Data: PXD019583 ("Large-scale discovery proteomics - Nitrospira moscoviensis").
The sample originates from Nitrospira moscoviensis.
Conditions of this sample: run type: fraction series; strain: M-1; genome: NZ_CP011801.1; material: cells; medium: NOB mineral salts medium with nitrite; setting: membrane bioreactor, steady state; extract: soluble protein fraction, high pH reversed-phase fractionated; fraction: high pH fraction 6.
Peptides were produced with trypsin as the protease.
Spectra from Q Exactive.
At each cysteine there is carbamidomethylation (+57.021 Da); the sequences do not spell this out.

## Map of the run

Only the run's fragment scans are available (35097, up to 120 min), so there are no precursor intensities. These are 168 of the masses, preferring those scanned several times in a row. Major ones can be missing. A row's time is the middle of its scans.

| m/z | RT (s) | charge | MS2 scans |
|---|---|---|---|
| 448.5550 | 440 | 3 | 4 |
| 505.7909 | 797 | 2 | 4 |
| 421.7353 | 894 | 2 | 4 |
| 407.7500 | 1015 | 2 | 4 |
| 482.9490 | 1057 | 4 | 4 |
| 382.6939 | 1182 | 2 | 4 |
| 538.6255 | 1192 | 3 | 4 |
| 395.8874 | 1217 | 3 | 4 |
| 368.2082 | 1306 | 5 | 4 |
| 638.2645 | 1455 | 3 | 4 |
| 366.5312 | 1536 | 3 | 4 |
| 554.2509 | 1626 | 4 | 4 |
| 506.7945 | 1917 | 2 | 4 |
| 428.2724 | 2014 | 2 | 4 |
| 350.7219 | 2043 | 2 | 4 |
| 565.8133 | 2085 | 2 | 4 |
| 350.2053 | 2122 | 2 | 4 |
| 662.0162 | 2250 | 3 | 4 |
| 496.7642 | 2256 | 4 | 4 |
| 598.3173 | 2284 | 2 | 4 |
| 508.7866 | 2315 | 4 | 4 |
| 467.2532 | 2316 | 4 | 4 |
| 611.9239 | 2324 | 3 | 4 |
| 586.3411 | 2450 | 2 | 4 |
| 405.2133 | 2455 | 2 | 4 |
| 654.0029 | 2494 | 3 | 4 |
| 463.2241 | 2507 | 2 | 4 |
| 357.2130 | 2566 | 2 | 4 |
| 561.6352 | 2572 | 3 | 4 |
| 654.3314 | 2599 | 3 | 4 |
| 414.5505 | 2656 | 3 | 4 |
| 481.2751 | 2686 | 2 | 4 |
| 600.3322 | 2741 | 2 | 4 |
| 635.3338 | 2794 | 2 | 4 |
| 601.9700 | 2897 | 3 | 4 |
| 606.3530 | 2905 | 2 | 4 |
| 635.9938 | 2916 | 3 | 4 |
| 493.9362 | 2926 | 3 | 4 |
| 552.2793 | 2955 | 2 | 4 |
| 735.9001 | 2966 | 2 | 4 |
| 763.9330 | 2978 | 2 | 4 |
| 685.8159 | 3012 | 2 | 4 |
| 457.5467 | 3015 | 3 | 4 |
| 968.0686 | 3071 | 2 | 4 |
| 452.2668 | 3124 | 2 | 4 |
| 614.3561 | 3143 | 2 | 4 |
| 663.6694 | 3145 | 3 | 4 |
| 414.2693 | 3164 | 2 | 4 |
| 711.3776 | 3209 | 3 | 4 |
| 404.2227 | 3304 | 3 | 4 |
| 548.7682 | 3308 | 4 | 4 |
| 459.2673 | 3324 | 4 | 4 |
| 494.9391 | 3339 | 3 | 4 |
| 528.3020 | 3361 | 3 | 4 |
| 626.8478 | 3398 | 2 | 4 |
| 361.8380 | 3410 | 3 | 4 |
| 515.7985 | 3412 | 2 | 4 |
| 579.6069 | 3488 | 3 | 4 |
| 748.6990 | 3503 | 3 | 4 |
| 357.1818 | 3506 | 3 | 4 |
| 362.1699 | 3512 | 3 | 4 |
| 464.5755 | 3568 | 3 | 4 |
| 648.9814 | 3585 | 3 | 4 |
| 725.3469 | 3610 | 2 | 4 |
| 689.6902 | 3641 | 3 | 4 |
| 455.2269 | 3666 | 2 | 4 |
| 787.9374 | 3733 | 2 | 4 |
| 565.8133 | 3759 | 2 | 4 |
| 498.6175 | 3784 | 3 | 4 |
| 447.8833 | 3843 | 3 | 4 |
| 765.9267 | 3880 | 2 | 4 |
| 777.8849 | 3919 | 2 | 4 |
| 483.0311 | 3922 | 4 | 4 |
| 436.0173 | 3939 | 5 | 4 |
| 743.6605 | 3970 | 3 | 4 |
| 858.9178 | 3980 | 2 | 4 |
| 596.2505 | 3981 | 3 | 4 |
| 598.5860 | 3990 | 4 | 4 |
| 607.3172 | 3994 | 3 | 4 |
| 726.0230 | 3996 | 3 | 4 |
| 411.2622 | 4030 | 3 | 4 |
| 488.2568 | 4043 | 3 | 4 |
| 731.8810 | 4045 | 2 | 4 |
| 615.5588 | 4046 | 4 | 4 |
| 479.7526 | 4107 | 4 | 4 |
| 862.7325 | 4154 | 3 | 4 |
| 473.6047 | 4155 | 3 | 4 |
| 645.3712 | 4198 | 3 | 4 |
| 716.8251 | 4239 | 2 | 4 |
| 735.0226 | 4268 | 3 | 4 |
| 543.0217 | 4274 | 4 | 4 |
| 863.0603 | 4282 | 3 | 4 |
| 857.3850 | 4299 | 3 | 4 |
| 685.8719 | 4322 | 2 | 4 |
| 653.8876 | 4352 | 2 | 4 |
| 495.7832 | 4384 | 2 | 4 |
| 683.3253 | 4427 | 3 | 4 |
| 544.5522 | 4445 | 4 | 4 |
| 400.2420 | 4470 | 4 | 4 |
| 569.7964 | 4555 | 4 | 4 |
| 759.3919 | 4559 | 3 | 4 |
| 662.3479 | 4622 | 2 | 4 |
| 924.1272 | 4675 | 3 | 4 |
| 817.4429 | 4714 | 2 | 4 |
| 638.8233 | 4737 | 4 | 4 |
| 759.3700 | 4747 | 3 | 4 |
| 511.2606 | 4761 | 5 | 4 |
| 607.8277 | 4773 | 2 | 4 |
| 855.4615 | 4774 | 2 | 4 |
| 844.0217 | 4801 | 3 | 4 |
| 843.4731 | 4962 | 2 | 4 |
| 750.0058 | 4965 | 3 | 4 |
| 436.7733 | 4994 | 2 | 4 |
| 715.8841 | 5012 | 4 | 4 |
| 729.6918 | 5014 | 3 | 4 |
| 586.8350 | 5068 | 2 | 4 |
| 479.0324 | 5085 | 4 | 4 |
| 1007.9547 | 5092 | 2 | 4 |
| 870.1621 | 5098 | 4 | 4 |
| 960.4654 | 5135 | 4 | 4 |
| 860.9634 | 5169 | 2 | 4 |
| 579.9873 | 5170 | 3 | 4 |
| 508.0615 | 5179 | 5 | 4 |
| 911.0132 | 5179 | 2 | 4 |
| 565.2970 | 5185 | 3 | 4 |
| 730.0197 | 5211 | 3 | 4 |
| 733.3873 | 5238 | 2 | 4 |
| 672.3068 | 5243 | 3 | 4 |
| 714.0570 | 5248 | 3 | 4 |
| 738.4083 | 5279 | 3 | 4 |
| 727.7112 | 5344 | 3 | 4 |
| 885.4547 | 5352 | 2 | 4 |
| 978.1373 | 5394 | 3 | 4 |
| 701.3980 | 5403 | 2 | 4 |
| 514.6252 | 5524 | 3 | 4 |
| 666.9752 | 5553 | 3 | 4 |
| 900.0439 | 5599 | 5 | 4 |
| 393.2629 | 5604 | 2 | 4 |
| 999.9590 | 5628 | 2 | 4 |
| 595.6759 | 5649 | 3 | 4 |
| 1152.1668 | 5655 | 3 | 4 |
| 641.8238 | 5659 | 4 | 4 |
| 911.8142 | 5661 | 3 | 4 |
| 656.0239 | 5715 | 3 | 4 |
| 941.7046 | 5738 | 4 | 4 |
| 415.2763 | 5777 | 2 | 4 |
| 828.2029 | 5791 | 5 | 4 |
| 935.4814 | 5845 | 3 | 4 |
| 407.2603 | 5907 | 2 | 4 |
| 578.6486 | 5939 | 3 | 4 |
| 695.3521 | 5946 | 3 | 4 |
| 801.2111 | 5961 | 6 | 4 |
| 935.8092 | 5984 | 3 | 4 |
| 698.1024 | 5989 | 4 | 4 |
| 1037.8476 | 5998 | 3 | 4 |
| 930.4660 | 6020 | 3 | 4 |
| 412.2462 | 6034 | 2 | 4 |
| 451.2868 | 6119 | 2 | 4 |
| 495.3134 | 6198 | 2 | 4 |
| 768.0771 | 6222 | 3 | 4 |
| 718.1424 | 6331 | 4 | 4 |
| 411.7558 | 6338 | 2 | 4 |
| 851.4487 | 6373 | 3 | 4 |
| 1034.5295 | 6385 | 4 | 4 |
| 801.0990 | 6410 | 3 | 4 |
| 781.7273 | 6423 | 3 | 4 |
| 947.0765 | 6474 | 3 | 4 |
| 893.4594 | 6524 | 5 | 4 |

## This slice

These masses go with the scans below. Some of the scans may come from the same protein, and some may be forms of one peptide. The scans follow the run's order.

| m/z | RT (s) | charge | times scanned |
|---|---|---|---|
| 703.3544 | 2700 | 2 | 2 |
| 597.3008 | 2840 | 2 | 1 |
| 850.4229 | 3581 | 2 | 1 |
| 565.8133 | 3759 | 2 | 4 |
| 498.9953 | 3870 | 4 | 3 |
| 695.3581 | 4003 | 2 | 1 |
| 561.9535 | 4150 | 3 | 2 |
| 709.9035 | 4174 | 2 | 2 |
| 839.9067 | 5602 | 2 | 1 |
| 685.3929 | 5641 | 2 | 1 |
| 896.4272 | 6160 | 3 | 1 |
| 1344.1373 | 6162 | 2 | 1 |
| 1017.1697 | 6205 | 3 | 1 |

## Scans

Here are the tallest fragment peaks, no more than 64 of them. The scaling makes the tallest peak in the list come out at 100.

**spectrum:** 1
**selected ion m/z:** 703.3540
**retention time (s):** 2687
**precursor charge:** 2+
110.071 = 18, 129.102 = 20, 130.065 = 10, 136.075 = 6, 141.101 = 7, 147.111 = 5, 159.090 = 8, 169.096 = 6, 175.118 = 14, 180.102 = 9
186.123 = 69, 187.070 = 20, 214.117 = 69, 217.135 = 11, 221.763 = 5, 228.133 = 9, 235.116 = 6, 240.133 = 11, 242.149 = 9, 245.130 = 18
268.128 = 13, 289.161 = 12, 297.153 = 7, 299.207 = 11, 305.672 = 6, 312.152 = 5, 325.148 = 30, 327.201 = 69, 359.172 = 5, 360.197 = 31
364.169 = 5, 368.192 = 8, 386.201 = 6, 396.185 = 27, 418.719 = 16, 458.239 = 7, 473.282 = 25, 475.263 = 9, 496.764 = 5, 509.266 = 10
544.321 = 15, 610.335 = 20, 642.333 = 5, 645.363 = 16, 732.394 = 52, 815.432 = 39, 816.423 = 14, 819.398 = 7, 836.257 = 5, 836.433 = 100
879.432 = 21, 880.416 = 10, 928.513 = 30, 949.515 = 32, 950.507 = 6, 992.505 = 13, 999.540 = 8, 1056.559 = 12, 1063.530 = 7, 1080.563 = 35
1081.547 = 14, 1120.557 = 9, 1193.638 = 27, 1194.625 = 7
Fragment ions: y(1) = 175.118, b(2) = 187.070, int(VGA) = 228.133, int(GAL) = 242.149, b(3)-18 = 268.128, y(3) = 289.161, b(4)-18 = 325.148, y(4) = 360.197, b(5)-18 = 396.185, y(5) = 473.282, y(10)^2 = 496.764, b(6)-18 = 509.266, y(6) = 544.321, y(13)^2 = 610.335, y(7) = 645.363, y(8) = 732.394, y(9)-64 = 815.432, y(9) = 879.432, y(10)-64 = 928.513, y(10) = 992.505, y(12) = 1120.557
Putative IDs:
1) EGVGALM[Oxidation]STAIAGGR - almost certain
Protein: Pyruvate, phosphate dikinase (ppdK, A0A0K2GF53)
Apparently also in the isolation window: NVLMLPEHAVQR/2 at m/z 703.88, with b(2) = 214.117, b(3) = 327.201, b(4) = 458.239, y(7) = 836.433, y(8) = 949.515, y(9) = 1080.563, y(10) = 1193.638

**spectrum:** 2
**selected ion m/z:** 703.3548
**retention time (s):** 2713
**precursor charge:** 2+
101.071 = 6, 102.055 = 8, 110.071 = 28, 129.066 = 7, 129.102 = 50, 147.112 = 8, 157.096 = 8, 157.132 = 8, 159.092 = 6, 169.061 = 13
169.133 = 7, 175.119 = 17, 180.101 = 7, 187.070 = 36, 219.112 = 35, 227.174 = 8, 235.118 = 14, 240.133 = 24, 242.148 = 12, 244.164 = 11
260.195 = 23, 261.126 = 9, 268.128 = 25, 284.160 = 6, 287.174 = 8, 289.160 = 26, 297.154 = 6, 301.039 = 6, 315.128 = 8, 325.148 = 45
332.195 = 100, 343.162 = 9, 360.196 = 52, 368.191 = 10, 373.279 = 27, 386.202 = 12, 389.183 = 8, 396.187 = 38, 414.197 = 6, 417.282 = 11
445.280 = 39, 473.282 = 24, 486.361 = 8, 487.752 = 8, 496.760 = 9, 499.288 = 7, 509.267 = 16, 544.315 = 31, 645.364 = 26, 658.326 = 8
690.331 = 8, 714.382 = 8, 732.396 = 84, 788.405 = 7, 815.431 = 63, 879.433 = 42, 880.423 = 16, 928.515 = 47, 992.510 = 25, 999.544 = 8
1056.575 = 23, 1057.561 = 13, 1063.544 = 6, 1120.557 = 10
The same precursor as scan 1 and at about the same time. The peaks in common include that scan's y(5), y(6), y(7), y(8), y(9), y(10), y(10)^2 and y(12).
Fragment ions: int(GA-28) = 101.071, a(1) = 102.055, int(GA) = 129.066, int(GV-28) = 129.102, int(GV) = 157.096, b(2)-18 = 169.061, y(1) = 175.119, b(2) = 187.070, int(GAL) = 242.148, int(LM[Oxidation]) = 261.126, b(3)-18 = 268.128, y(3) = 289.160, b(4)-18 = 325.148, b(4) = 343.162, y(4) = 360.196, a(5) = 386.202, int(GALM[Oxidation]) = 389.183, b(5)-18 = 396.187, b(5) = 414.197, y(5) = 473.282, y(10)-18^2 = 487.752, y(10)^2 = 496.760, b(6)-18 = 509.267, y(6) = 544.315, y(7) = 645.364, y(8)-18 = 714.382, y(8) = 732.396, y(9)-64 = 815.431, y(9) = 879.433, y(10)-64 = 928.515, y(10) = 992.510, y(12)-64 = 1056.575, y(11) = 1063.544, y(12) = 1120.557
Putative IDs:
1) EGVGALM[Oxidation]STAIAGGR - almost certain
Protein: Pyruvate, phosphate dikinase (ppdK, A0A0K2GF53)

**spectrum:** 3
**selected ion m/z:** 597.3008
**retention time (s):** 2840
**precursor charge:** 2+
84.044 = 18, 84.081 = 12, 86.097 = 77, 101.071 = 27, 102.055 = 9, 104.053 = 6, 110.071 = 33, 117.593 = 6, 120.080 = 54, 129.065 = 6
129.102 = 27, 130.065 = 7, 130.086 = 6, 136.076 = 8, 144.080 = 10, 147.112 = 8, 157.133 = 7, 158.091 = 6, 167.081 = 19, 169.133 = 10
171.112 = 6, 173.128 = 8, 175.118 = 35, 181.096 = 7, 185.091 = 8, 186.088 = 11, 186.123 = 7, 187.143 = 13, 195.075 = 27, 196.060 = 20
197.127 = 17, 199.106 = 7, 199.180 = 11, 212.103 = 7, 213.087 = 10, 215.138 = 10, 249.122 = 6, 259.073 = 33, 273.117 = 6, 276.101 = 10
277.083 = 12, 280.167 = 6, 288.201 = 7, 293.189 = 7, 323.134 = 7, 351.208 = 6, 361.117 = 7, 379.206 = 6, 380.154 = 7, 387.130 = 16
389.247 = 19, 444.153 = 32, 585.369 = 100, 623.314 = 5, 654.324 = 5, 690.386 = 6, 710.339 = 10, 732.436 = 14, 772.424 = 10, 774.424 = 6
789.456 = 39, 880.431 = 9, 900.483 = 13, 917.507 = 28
Fragment ions: imm(E-18) = 84.044, imm(L/I) = 86.097, imm(Q) = 101.071, a(1) = 102.055, imm(M) = 104.053, imm(F) = 120.080, y(1)-17 = 158.091, int(PV-28) = 169.133, y(1) = 175.118, int(QG) = 186.088, int(TI-28) = 187.143, int(PV) = 197.127, b(2)-64 = 213.087, int(TI) = 215.138, b(2)-18 = 259.073, int(M[Oxidation]Q) = 276.101, b(2) = 277.083, y(2) = 288.201, y(5)^2 = 293.189, b(3)-18 = 387.130, y(3) = 389.247, b(4)-18 = 444.153, y(5) = 585.369, y(6) = 732.436, y(7)-17 = 772.424, y(7) = 789.456, y(8)-17 = 900.483, y(8) = 917.507
Putative IDs:
1) EM[Oxidation]QGFPVTIR - almost certain
Protein: Pyruvate, phosphate dikinase (ppdK, A0A0K2GF53)

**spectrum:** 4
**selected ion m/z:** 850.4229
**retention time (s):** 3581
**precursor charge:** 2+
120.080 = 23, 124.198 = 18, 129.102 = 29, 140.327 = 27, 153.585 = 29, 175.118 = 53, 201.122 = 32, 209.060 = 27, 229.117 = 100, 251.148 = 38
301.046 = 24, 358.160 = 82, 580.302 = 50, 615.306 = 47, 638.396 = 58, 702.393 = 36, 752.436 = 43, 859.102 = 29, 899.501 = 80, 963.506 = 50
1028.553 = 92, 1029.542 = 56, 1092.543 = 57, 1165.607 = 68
Fragment ions: imm(F) = 120.080, y(1) = 175.118, a(2) = 201.122, b(2) = 229.117, int(LH) = 251.148, b(3) = 358.160, y(10)^2 = 615.306, y(6)-64 = 638.396, y(6) = 702.393, y(7)-64 = 752.436, y(8)-64 = 899.501, y(8) = 963.506, y(9)-64 = 1028.553, y(9) = 1092.543, y(10)-64 = 1165.607
Putative IDs:
1) VEELHEFNPM[Oxidation]LGLR - almost certain
Protein: Pyruvate, phosphate dikinase (ppdK, A0A0K2GF53)

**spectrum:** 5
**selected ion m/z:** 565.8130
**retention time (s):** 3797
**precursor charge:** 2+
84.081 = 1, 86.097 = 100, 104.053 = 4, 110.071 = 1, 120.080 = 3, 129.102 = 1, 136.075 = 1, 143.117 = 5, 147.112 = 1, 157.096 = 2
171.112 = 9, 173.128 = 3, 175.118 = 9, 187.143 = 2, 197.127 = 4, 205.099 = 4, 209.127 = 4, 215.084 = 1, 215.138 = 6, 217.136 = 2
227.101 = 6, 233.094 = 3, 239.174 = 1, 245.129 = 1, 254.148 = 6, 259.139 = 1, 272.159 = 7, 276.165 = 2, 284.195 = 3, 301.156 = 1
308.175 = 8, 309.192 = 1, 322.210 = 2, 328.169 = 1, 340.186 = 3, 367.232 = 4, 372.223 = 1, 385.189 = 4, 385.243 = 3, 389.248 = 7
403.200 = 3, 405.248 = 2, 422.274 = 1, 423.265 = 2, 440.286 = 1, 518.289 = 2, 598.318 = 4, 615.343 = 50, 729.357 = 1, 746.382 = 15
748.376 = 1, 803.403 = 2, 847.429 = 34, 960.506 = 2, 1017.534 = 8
Fragment ions: imm(L/I) = 86.097, imm(M) = 104.053, a(2) = 143.117, b(2) = 171.112, y(1) = 175.118, int(IT-28) = 187.143, int(IT-18) = 197.127, int(TM-28) = 205.099, int(TM-18) = 215.084, int(IT) = 215.138, int(PE) = 227.101, int(TM) = 233.094, int(GIT-18) = 254.148, y(2)-17 = 259.139, int(GIT) = 272.159, y(2) = 276.165, b(3) = 284.195, y(5)^2 = 308.175, int(PEI) = 340.186, b(4)-18 = 367.232, y(3)-17 = 372.223, b(4) = 385.243, y(3) = 389.248, int(GITM) = 403.200, y(4) = 518.289, y(5)-17 = 598.318, y(5) = 615.343, y(6)-17 = 729.357, y(6) = 746.382, y(7) = 847.429, y(8) = 960.506, y(9) = 1017.534
Putative IDs:
1) LGITMPEITR - almost certain
Protein: Pyruvate, phosphate dikinase (ppdK, A0A0K2GF53)

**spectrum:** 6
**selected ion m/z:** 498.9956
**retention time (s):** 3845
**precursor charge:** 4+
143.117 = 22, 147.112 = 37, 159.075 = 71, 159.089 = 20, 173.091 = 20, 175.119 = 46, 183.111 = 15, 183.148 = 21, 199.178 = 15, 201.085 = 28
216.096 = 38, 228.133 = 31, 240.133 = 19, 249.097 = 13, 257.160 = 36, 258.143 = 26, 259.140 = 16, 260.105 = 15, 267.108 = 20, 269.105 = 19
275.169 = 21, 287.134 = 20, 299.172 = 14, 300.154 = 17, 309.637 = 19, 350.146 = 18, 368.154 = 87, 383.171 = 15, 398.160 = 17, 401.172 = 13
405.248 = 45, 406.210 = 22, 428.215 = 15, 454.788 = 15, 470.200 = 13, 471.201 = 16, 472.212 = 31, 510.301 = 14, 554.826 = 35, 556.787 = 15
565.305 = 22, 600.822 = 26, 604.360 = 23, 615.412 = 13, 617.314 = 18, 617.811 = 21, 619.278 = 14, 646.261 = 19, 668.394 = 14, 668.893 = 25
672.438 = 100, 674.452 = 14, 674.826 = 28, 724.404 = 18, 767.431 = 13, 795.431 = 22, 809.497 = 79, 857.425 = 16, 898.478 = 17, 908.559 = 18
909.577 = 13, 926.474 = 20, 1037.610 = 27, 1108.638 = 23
Fragment ions: y(1) = 147.112, y(2)-18 = 257.160, y(2)-17 = 258.143, y(2) = 275.169, b(3)-18 = 350.146, b(3) = 368.154, y(3) = 406.210, y(9)-17^2 = 556.787, y(9)^2 = 565.305, y(10)^2 = 600.822, b(5) = 646.261
Putative IDs:
1) TEHMFFAEDRIPIMQK - highly likely
Protein: Pyruvate, phosphate dikinase (ppdK, A0A0K2GF53)

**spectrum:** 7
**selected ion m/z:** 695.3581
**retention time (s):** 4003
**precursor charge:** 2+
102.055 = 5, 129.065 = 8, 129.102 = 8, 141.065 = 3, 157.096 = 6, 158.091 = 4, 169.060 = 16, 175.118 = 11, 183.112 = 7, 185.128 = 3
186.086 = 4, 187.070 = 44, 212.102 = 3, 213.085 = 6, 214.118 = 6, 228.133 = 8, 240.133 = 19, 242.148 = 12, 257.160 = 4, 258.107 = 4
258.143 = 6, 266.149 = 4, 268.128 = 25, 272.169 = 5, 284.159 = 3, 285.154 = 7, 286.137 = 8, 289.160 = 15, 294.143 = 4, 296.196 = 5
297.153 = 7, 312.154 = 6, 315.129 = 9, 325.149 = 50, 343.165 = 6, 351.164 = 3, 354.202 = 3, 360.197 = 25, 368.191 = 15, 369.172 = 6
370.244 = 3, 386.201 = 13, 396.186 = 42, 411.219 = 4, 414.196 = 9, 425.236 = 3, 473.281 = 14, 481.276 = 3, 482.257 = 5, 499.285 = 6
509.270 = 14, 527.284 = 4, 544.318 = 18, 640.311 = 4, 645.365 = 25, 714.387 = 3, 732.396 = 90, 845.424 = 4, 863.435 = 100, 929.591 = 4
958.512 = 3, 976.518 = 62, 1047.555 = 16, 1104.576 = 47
Compared with scan 1, the neutral mass is about 15.99 Da lighter. The peaks in common include that scan's b(2), y(1), y(3), y(4), y(5), y(6), y(7) and y(8). Shifted by that mass: that scan's y(9) to 863.435, y(10) to 976.518, y(12) to 1104.576.
Fragment ions: a(1) = 102.055, int(GA) = 129.065, int(GV-28) = 129.102, int(GV) = 157.096, y(1)-17 = 158.091, b(2)-18 = 169.060, y(1) = 175.118, int(AL) = 185.128, int(AGG) = 186.086, b(2) = 187.070, int(GVG) = 214.118, int(VGA) = 228.133, int(GAL) = 242.148, a(3) = 258.143, b(3)-18 = 268.128, int(GVGA) = 285.154, b(3) = 286.137, y(3) = 289.160, b(4)-18 = 325.149, y(4) = 360.197, a(5) = 386.201, b(5)-18 = 396.186, b(5) = 414.196, y(5) = 473.281, a(6) = 499.285, b(6)-18 = 509.270, b(6) = 527.284, y(6) = 544.318, b(7)-18 = 640.311, y(7) = 645.365, y(8)-18 = 714.387, y(8) = 732.396, y(9)-18 = 845.424, y(9) = 863.435, y(10)-18 = 958.512, y(10) = 976.518, y(11) = 1047.555, y(12) = 1104.576
Putative IDs:
1) EGVGALMSTAIAGGR - almost certain
Protein: Pyruvate, phosphate dikinase (ppdK, A0A0K2GF53)

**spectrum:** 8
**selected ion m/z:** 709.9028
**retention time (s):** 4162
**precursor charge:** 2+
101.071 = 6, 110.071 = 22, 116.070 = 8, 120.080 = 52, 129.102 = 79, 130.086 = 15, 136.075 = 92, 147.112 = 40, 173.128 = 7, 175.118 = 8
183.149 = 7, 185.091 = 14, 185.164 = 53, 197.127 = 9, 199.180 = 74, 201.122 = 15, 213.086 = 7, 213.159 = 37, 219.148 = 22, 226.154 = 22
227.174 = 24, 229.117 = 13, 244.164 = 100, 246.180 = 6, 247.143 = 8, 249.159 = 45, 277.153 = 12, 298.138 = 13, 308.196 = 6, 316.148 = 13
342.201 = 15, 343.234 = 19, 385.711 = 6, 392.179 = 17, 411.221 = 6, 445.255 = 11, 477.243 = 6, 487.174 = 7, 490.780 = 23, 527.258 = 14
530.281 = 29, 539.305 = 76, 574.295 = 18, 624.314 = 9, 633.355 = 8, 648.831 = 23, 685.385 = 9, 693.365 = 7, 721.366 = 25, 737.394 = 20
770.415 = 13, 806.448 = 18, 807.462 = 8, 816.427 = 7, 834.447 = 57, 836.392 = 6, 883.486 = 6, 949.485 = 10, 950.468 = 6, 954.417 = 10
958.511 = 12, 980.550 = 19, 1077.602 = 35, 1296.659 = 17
Fragment ions: imm(H) = 110.071, imm(F) = 120.080, y(1)-18 = 129.102, y(1)-17 = 130.086, y(1) = 147.112, a(2) = 199.180, y(2)-18 = 226.154, b(2) = 227.174, y(2) = 244.164, int(PPL) = 308.196, b(3) = 342.201, y(6)^2 = 385.711, int(PPLH) = 445.255, int(PLHE) = 477.243, y(8)^2 = 490.780, int(LHEF) = 527.258, y(9)^2 = 539.305, int(PPLHE) = 574.295, int(PLHEF) = 624.314, y(5) = 633.355, int(PPLHEF) = 721.366, int(PLHEFL) = 737.394, y(6) = 770.415, y(8) = 980.550, y(9) = 1077.602
Putative IDs:
1) LLDPPLHEFLPK - almost certain
Protein: Pyruvate, phosphate dikinase (ppdK, A0A0K2GF53)
Apparently also in the isolation window: YLDLSIKPPSAQMAAAEPVK/3 at m/z 710.38, with y(2) = 246.180, b(2) = 277.153, y(3) = 343.234, b(3) = 392.179, y(7) = 685.385, y(8) = 816.427, y(13) = 1296.659

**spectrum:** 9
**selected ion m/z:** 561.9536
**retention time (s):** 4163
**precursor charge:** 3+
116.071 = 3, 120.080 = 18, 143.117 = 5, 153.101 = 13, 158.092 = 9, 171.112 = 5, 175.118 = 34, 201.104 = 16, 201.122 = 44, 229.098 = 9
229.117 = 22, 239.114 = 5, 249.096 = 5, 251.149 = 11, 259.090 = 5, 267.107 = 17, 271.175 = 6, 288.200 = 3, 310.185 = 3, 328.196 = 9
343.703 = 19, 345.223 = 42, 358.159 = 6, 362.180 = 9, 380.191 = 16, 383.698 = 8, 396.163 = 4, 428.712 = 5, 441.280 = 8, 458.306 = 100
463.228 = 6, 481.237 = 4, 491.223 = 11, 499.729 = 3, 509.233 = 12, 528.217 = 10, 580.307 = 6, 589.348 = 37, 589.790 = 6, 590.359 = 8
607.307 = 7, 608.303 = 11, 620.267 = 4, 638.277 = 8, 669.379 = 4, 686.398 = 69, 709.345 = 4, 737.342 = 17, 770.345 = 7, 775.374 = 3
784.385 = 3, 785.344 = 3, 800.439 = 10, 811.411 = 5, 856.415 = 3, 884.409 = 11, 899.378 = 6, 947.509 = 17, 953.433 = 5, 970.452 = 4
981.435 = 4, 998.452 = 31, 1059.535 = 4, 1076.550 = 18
Relative to scan 4, the neutral mass is about 15.99 Da lighter. Recurring here: that scan's b(2), b(3) and y(1). Moved by the same mass, divided by the ion's charge: that scan's y(6) to 686.398, y(8) to 947.509, y(9) to 1076.550, y(10)^2 to 607.307.
Fragment ions: imm(F) = 120.080, int(LG-28) = 143.117, y(1)-17 = 158.092, int(LG) = 171.112, y(1) = 175.118, int(PM-28) = 201.104, a(2) = 201.122, int(PM) = 229.098, b(2) = 229.117, int(HE-28) = 239.114, int(HE-18) = 249.096, int(LH) = 251.149, int(EE) = 259.090, int(HE) = 267.107, y(2)-17 = 271.175, y(2) = 288.200, y(3)-17 = 328.196, y(6)^2 = 343.703, y(3) = 345.223, b(3) = 358.159, int(ELH-18) = 362.180, int(ELH) = 380.191, y(4)-17 = 441.280, y(4) = 458.306, b(8)^2 = 499.729, int(EELH) = 509.233, int(HEFN) = 528.217, a(5) = 580.307, y(5) = 589.348, y(10)^2 = 607.307, b(5) = 608.303, y(6) = 686.398, a(6) = 709.345, b(6) = 737.342, y(13)-17^2 = 784.385, y(7) = 800.439, a(7) = 856.415, b(7) = 884.409, y(8) = 947.509, a(8) = 970.452, b(8) = 998.452, y(9) = 1076.550
Putative IDs:
1) VEELHEFNPMLGLR - almost certain
Protein: Pyruvate, phosphate dikinase (ppdK, A0A0K2GF53)

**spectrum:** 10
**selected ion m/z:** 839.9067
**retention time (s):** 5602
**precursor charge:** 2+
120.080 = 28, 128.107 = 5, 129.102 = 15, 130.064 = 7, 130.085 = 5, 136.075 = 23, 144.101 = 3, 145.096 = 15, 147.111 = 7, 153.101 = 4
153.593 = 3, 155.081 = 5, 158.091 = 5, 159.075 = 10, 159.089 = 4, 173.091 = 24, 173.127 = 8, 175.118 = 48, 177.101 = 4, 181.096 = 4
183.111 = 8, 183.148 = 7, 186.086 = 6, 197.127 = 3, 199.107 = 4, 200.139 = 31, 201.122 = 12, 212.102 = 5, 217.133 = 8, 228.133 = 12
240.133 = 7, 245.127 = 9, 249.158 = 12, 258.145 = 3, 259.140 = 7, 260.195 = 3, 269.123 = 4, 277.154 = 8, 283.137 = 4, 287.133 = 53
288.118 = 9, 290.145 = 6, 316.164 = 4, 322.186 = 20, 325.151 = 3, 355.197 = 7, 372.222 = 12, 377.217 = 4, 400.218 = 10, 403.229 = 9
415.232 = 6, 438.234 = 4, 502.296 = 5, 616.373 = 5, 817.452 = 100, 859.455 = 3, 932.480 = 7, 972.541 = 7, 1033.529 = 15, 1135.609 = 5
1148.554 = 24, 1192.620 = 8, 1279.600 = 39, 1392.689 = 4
Fragment ions: imm(F) = 120.080, a(2) = 145.096, b(2)-18 = 155.081, y(1)-17 = 158.091, b(2) = 173.091, y(1) = 175.118, int(AN) = 186.086, int(NI-28) = 200.139, int(PF-28) = 217.133, int(NI) = 228.133, int(PF) = 245.127, a(3) = 259.140, b(3)-18 = 269.123, b(3) = 287.133, y(2) = 290.145, int(PFA) = 316.164, a(4) = 372.222, b(4) = 400.218, y(3) = 403.229, int(PFAV) = 415.232, y(4) = 502.296, y(7) = 817.452, y(8) = 932.480, y(9) = 1033.529, y(10) = 1148.554, y(11) = 1279.600, y(12) = 1392.689
Putative IDs:
1) TANIMDTDPFAVLDR - almost certain
Protein: Pyruvate, phosphate dikinase (ppdK, A0A0K2GF53)

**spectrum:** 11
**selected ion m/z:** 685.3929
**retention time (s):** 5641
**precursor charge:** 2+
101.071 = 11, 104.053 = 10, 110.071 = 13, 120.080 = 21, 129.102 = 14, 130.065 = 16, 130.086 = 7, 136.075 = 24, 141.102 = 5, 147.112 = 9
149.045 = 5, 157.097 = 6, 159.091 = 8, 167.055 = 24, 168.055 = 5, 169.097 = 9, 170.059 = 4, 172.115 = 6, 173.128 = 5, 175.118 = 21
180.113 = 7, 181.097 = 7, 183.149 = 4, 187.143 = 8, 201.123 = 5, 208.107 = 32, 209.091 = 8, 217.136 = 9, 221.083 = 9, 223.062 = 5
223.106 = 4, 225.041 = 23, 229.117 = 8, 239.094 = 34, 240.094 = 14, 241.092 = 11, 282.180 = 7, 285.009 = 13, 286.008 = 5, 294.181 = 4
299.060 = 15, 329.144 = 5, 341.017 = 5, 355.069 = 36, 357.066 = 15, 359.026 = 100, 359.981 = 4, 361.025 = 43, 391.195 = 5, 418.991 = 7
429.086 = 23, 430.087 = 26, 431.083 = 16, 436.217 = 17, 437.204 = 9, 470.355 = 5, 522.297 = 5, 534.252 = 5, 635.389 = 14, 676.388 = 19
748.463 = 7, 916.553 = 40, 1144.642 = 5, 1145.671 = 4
Fragment ions: a(1) = 101.071, imm(F) = 120.080, y(1) = 175.118, b(2)-18 = 208.107, b(2)-17 = 209.091, int(PAI) = 282.180, b(4)-18 = 436.217, b(4)-17 = 437.204, y(4) = 522.297, b(5)-17 = 534.252, y(5) = 635.389, prec-18^2 = 676.388, y(6) = 748.463, y(8) = 916.553, y(10) = 1144.642
Putative IDs:
1) QPIDPAILSFLR - highly likely
Protein: Phosphate ABC transporter, periplasmic phosphate-binding protein (pstS, A0A0K2GC49)

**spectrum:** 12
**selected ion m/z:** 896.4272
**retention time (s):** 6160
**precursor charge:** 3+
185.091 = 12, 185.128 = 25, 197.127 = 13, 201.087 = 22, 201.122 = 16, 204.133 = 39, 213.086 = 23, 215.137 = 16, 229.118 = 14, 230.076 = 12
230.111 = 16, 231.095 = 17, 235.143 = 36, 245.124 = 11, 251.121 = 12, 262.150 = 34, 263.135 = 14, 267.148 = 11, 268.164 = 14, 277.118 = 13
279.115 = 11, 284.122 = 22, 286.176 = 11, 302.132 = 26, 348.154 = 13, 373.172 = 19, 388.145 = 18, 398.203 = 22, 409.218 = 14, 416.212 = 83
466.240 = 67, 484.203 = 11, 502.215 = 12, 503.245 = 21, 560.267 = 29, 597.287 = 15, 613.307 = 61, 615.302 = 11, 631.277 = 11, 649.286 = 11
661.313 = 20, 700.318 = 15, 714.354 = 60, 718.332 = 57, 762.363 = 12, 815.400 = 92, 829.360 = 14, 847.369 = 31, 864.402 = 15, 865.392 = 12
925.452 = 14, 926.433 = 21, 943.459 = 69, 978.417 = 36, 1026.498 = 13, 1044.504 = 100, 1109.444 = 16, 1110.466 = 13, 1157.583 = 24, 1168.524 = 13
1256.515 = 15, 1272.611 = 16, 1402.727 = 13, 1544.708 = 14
Fragment ions: b(2) = 185.128, int(LT-18) = 197.127, int(EA) = 201.087, int(DL-28) = 201.122, int(TE-18) = 213.086, int(LT) = 215.137, int(DL) = 229.118, int(ND) = 230.076, int(TQ) = 230.111, int(TE) = 231.095, y(2)-17 = 245.124, y(2) = 262.150, b(3)-18 = 268.164, int(EF) = 277.118, int(ATE-18) = 284.122, b(3) = 286.176, int(ATE) = 302.132, int(AEF) = 348.154, int(ATEA) = 373.172, int(GTND) = 388.145, y(3) = 409.218, y(4) = 466.240, b(6)-18 = 597.287, y(5) = 613.307, y(6) = 714.354, b(7) = 762.363, y(7) = 815.400, y(8)-18 = 925.452, y(8)-17 = 926.433, y(8) = 943.459, y(9)-18 = 1026.498, y(9) = 1044.504, y(10) = 1157.583, y(11) = 1272.611
Putative IDs:
1) IATEAEFFSFGTNDLTQTTFGFSR - highly likely
Protein: Pyruvate, phosphate dikinase (ppdK, A0A0K2GF53)

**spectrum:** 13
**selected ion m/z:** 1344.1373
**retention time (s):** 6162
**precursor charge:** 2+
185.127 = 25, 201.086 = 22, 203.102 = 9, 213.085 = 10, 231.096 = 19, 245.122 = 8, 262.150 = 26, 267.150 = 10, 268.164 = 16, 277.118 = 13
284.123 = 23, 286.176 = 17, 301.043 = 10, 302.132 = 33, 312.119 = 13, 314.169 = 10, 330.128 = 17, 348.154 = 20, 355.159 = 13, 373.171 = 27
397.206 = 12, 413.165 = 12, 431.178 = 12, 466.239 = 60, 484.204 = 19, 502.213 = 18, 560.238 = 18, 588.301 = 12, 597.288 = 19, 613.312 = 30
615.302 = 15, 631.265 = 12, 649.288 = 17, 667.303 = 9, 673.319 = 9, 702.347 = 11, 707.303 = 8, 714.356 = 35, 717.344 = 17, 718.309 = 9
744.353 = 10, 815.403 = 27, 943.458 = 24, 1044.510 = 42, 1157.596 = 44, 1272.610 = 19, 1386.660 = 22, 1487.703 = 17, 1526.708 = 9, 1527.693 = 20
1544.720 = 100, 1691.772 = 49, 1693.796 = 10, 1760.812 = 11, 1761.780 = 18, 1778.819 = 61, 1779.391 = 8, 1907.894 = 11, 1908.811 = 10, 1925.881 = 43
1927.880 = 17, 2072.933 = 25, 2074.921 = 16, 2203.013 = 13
Same neutral mass as scan 12, at another charge and at about the same time. The peaks in common include scan 12's y(4), y(5), y(6), y(7), y(8), y(9), y(10) and y(11).
Fragment ions: b(2) = 185.127, int(EA) = 201.086, int(TT) = 203.102, int(TE-18) = 213.085, int(TE) = 231.096, y(2)-17 = 245.122, y(2) = 262.150, b(3)-18 = 268.164, int(EF) = 277.118, int(ATE-18) = 284.123, b(3) = 286.176, int(ATE) = 302.132, int(EAE-18) = 312.119, int(EAE) = 330.128, int(AEF) = 348.154, int(ATEA) = 373.171, b(4)-18 = 397.206, int(TEAE) = 431.178, y(4) = 466.239, b(6)-18 = 597.288, y(5) = 613.312, b(6) = 615.302, y(6) = 714.356, y(13)^2 = 744.353, y(7) = 815.403, y(8) = 943.458, y(9) = 1044.510, y(10) = 1157.596, y(11) = 1272.610, y(12) = 1386.660, y(13) = 1487.703, y(14)-18 = 1526.708, y(14)-17 = 1527.693, y(14) = 1544.720, y(15) = 1691.772, y(16)-18 = 1760.812, y(16)-17 = 1761.780, y(16) = 1778.819, y(17)-18 = 1907.894, y(17) = 1925.881, y(18) = 2072.933, b(19) = 2074.921
Putative IDs:
1) IATEAEFFSFGTNDLTQTTFGFSR - highly likely
Protein: Pyruvate, phosphate dikinase (ppdK, A0A0K2GF53)

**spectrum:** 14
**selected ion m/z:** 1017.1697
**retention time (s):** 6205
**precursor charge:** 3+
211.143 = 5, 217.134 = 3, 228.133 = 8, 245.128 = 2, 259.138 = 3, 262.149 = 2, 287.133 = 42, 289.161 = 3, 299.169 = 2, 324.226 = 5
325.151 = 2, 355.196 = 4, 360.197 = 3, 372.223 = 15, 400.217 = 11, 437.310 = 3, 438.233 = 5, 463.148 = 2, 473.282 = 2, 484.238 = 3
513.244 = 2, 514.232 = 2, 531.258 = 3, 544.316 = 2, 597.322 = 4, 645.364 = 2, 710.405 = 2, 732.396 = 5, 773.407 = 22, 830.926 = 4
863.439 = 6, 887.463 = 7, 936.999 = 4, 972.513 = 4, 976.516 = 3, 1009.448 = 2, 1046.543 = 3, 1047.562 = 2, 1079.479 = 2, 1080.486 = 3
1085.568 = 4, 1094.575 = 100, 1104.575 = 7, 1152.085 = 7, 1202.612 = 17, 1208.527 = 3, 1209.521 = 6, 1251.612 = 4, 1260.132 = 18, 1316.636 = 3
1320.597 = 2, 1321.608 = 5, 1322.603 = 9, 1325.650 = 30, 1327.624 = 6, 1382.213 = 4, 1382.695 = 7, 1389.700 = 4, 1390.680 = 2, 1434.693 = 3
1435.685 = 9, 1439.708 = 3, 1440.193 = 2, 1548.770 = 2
Compared with scan 7, the neutral mass is about 1659.79 Da heavier. Recurring here: scan 7's y(5), y(6), y(7), y(8), y(9), y(10), y(11) and y(12).
Fragment ions: int(PF-28) = 217.134, int(NI) = 228.133, int(PF) = 245.128, a(3) = 259.138, b(3) = 287.133, y(3) = 289.161, int(ANI) = 299.169, y(4) = 360.197, a(4) = 372.223, b(4) = 400.217, int(MDTD) = 463.148, y(5) = 473.282, b(5)-18 = 513.244, b(5)-17 = 514.232, b(5) = 531.258, y(6) = 544.316, y(7) = 645.364, y(8) = 732.396, y(16)^2 = 773.407, y(17)^2 = 830.926, y(9) = 863.439, y(18)^2 = 887.463, y(19)^2 = 936.999, y(20)^2 = 972.513, y(10) = 976.516, y(11) = 1047.562, y(22)-18^2 = 1085.568, y(22)^2 = 1094.575, y(12) = 1104.575, y(23)^2 = 1152.085, y(24)^2 = 1202.612, y(25)-17^2 = 1251.612, y(25)^2 = 1260.132, y(26)-18^2 = 1316.636, y(26)^2 = 1325.650, y(15) = 1389.700
Putative IDs:
1) TANIMDTDPFAVLDREGVGALMSTAIAGGR - almost certain
Protein: Pyruvate, phosphate dikinase (ppdK, A0A0K2GF53)

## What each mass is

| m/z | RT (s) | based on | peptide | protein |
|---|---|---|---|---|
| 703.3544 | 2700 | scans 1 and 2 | EGVGALM[Oxidation]STAIAGGR | ppdK |
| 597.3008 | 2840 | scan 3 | EM[Oxidation]QGFPVTIR | ppdK |
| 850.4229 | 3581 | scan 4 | VEELHEFNPM[Oxidation]LGLR | ppdK |
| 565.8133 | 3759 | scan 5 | LGITMPEITR | ppdK |
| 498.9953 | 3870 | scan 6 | TEHMFFAEDRIPIMQK | ppdK |
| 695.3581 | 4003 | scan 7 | EGVGALMSTAIAGGR | ppdK |
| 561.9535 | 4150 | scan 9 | VEELHEFNPMLGLR | ppdK |
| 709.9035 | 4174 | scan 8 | LLDPPLHEFLPK | ppdK |
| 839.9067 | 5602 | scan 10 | TANIMDTDPFAVLDR | ppdK |
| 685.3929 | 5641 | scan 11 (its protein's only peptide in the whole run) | QPIDPAILSFLR | pstS (rests on one peptide) |
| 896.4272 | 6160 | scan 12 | IATEAEFFSFGTNDLTQTTFGFSR | ppdK |
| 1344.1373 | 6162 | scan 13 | IATEAEFFSFGTNDLTQTTFGFSR | ppdK |
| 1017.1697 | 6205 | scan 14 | TANIMDTDPFAVLDREGVGALMSTAIAGGR | ppdK |

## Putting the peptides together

- Scans 1, 2, 3, 4, 5, 6, 7, 8, 9, 10, 12, 13 and 14: 9 peptides of Pyruvate, phosphate dikinase (ppdK, A0A0K2GF53). These scans cover residues 580-595, 626-647, 678-691, 695-704, 781-804 and 816-845 of its 935 residues.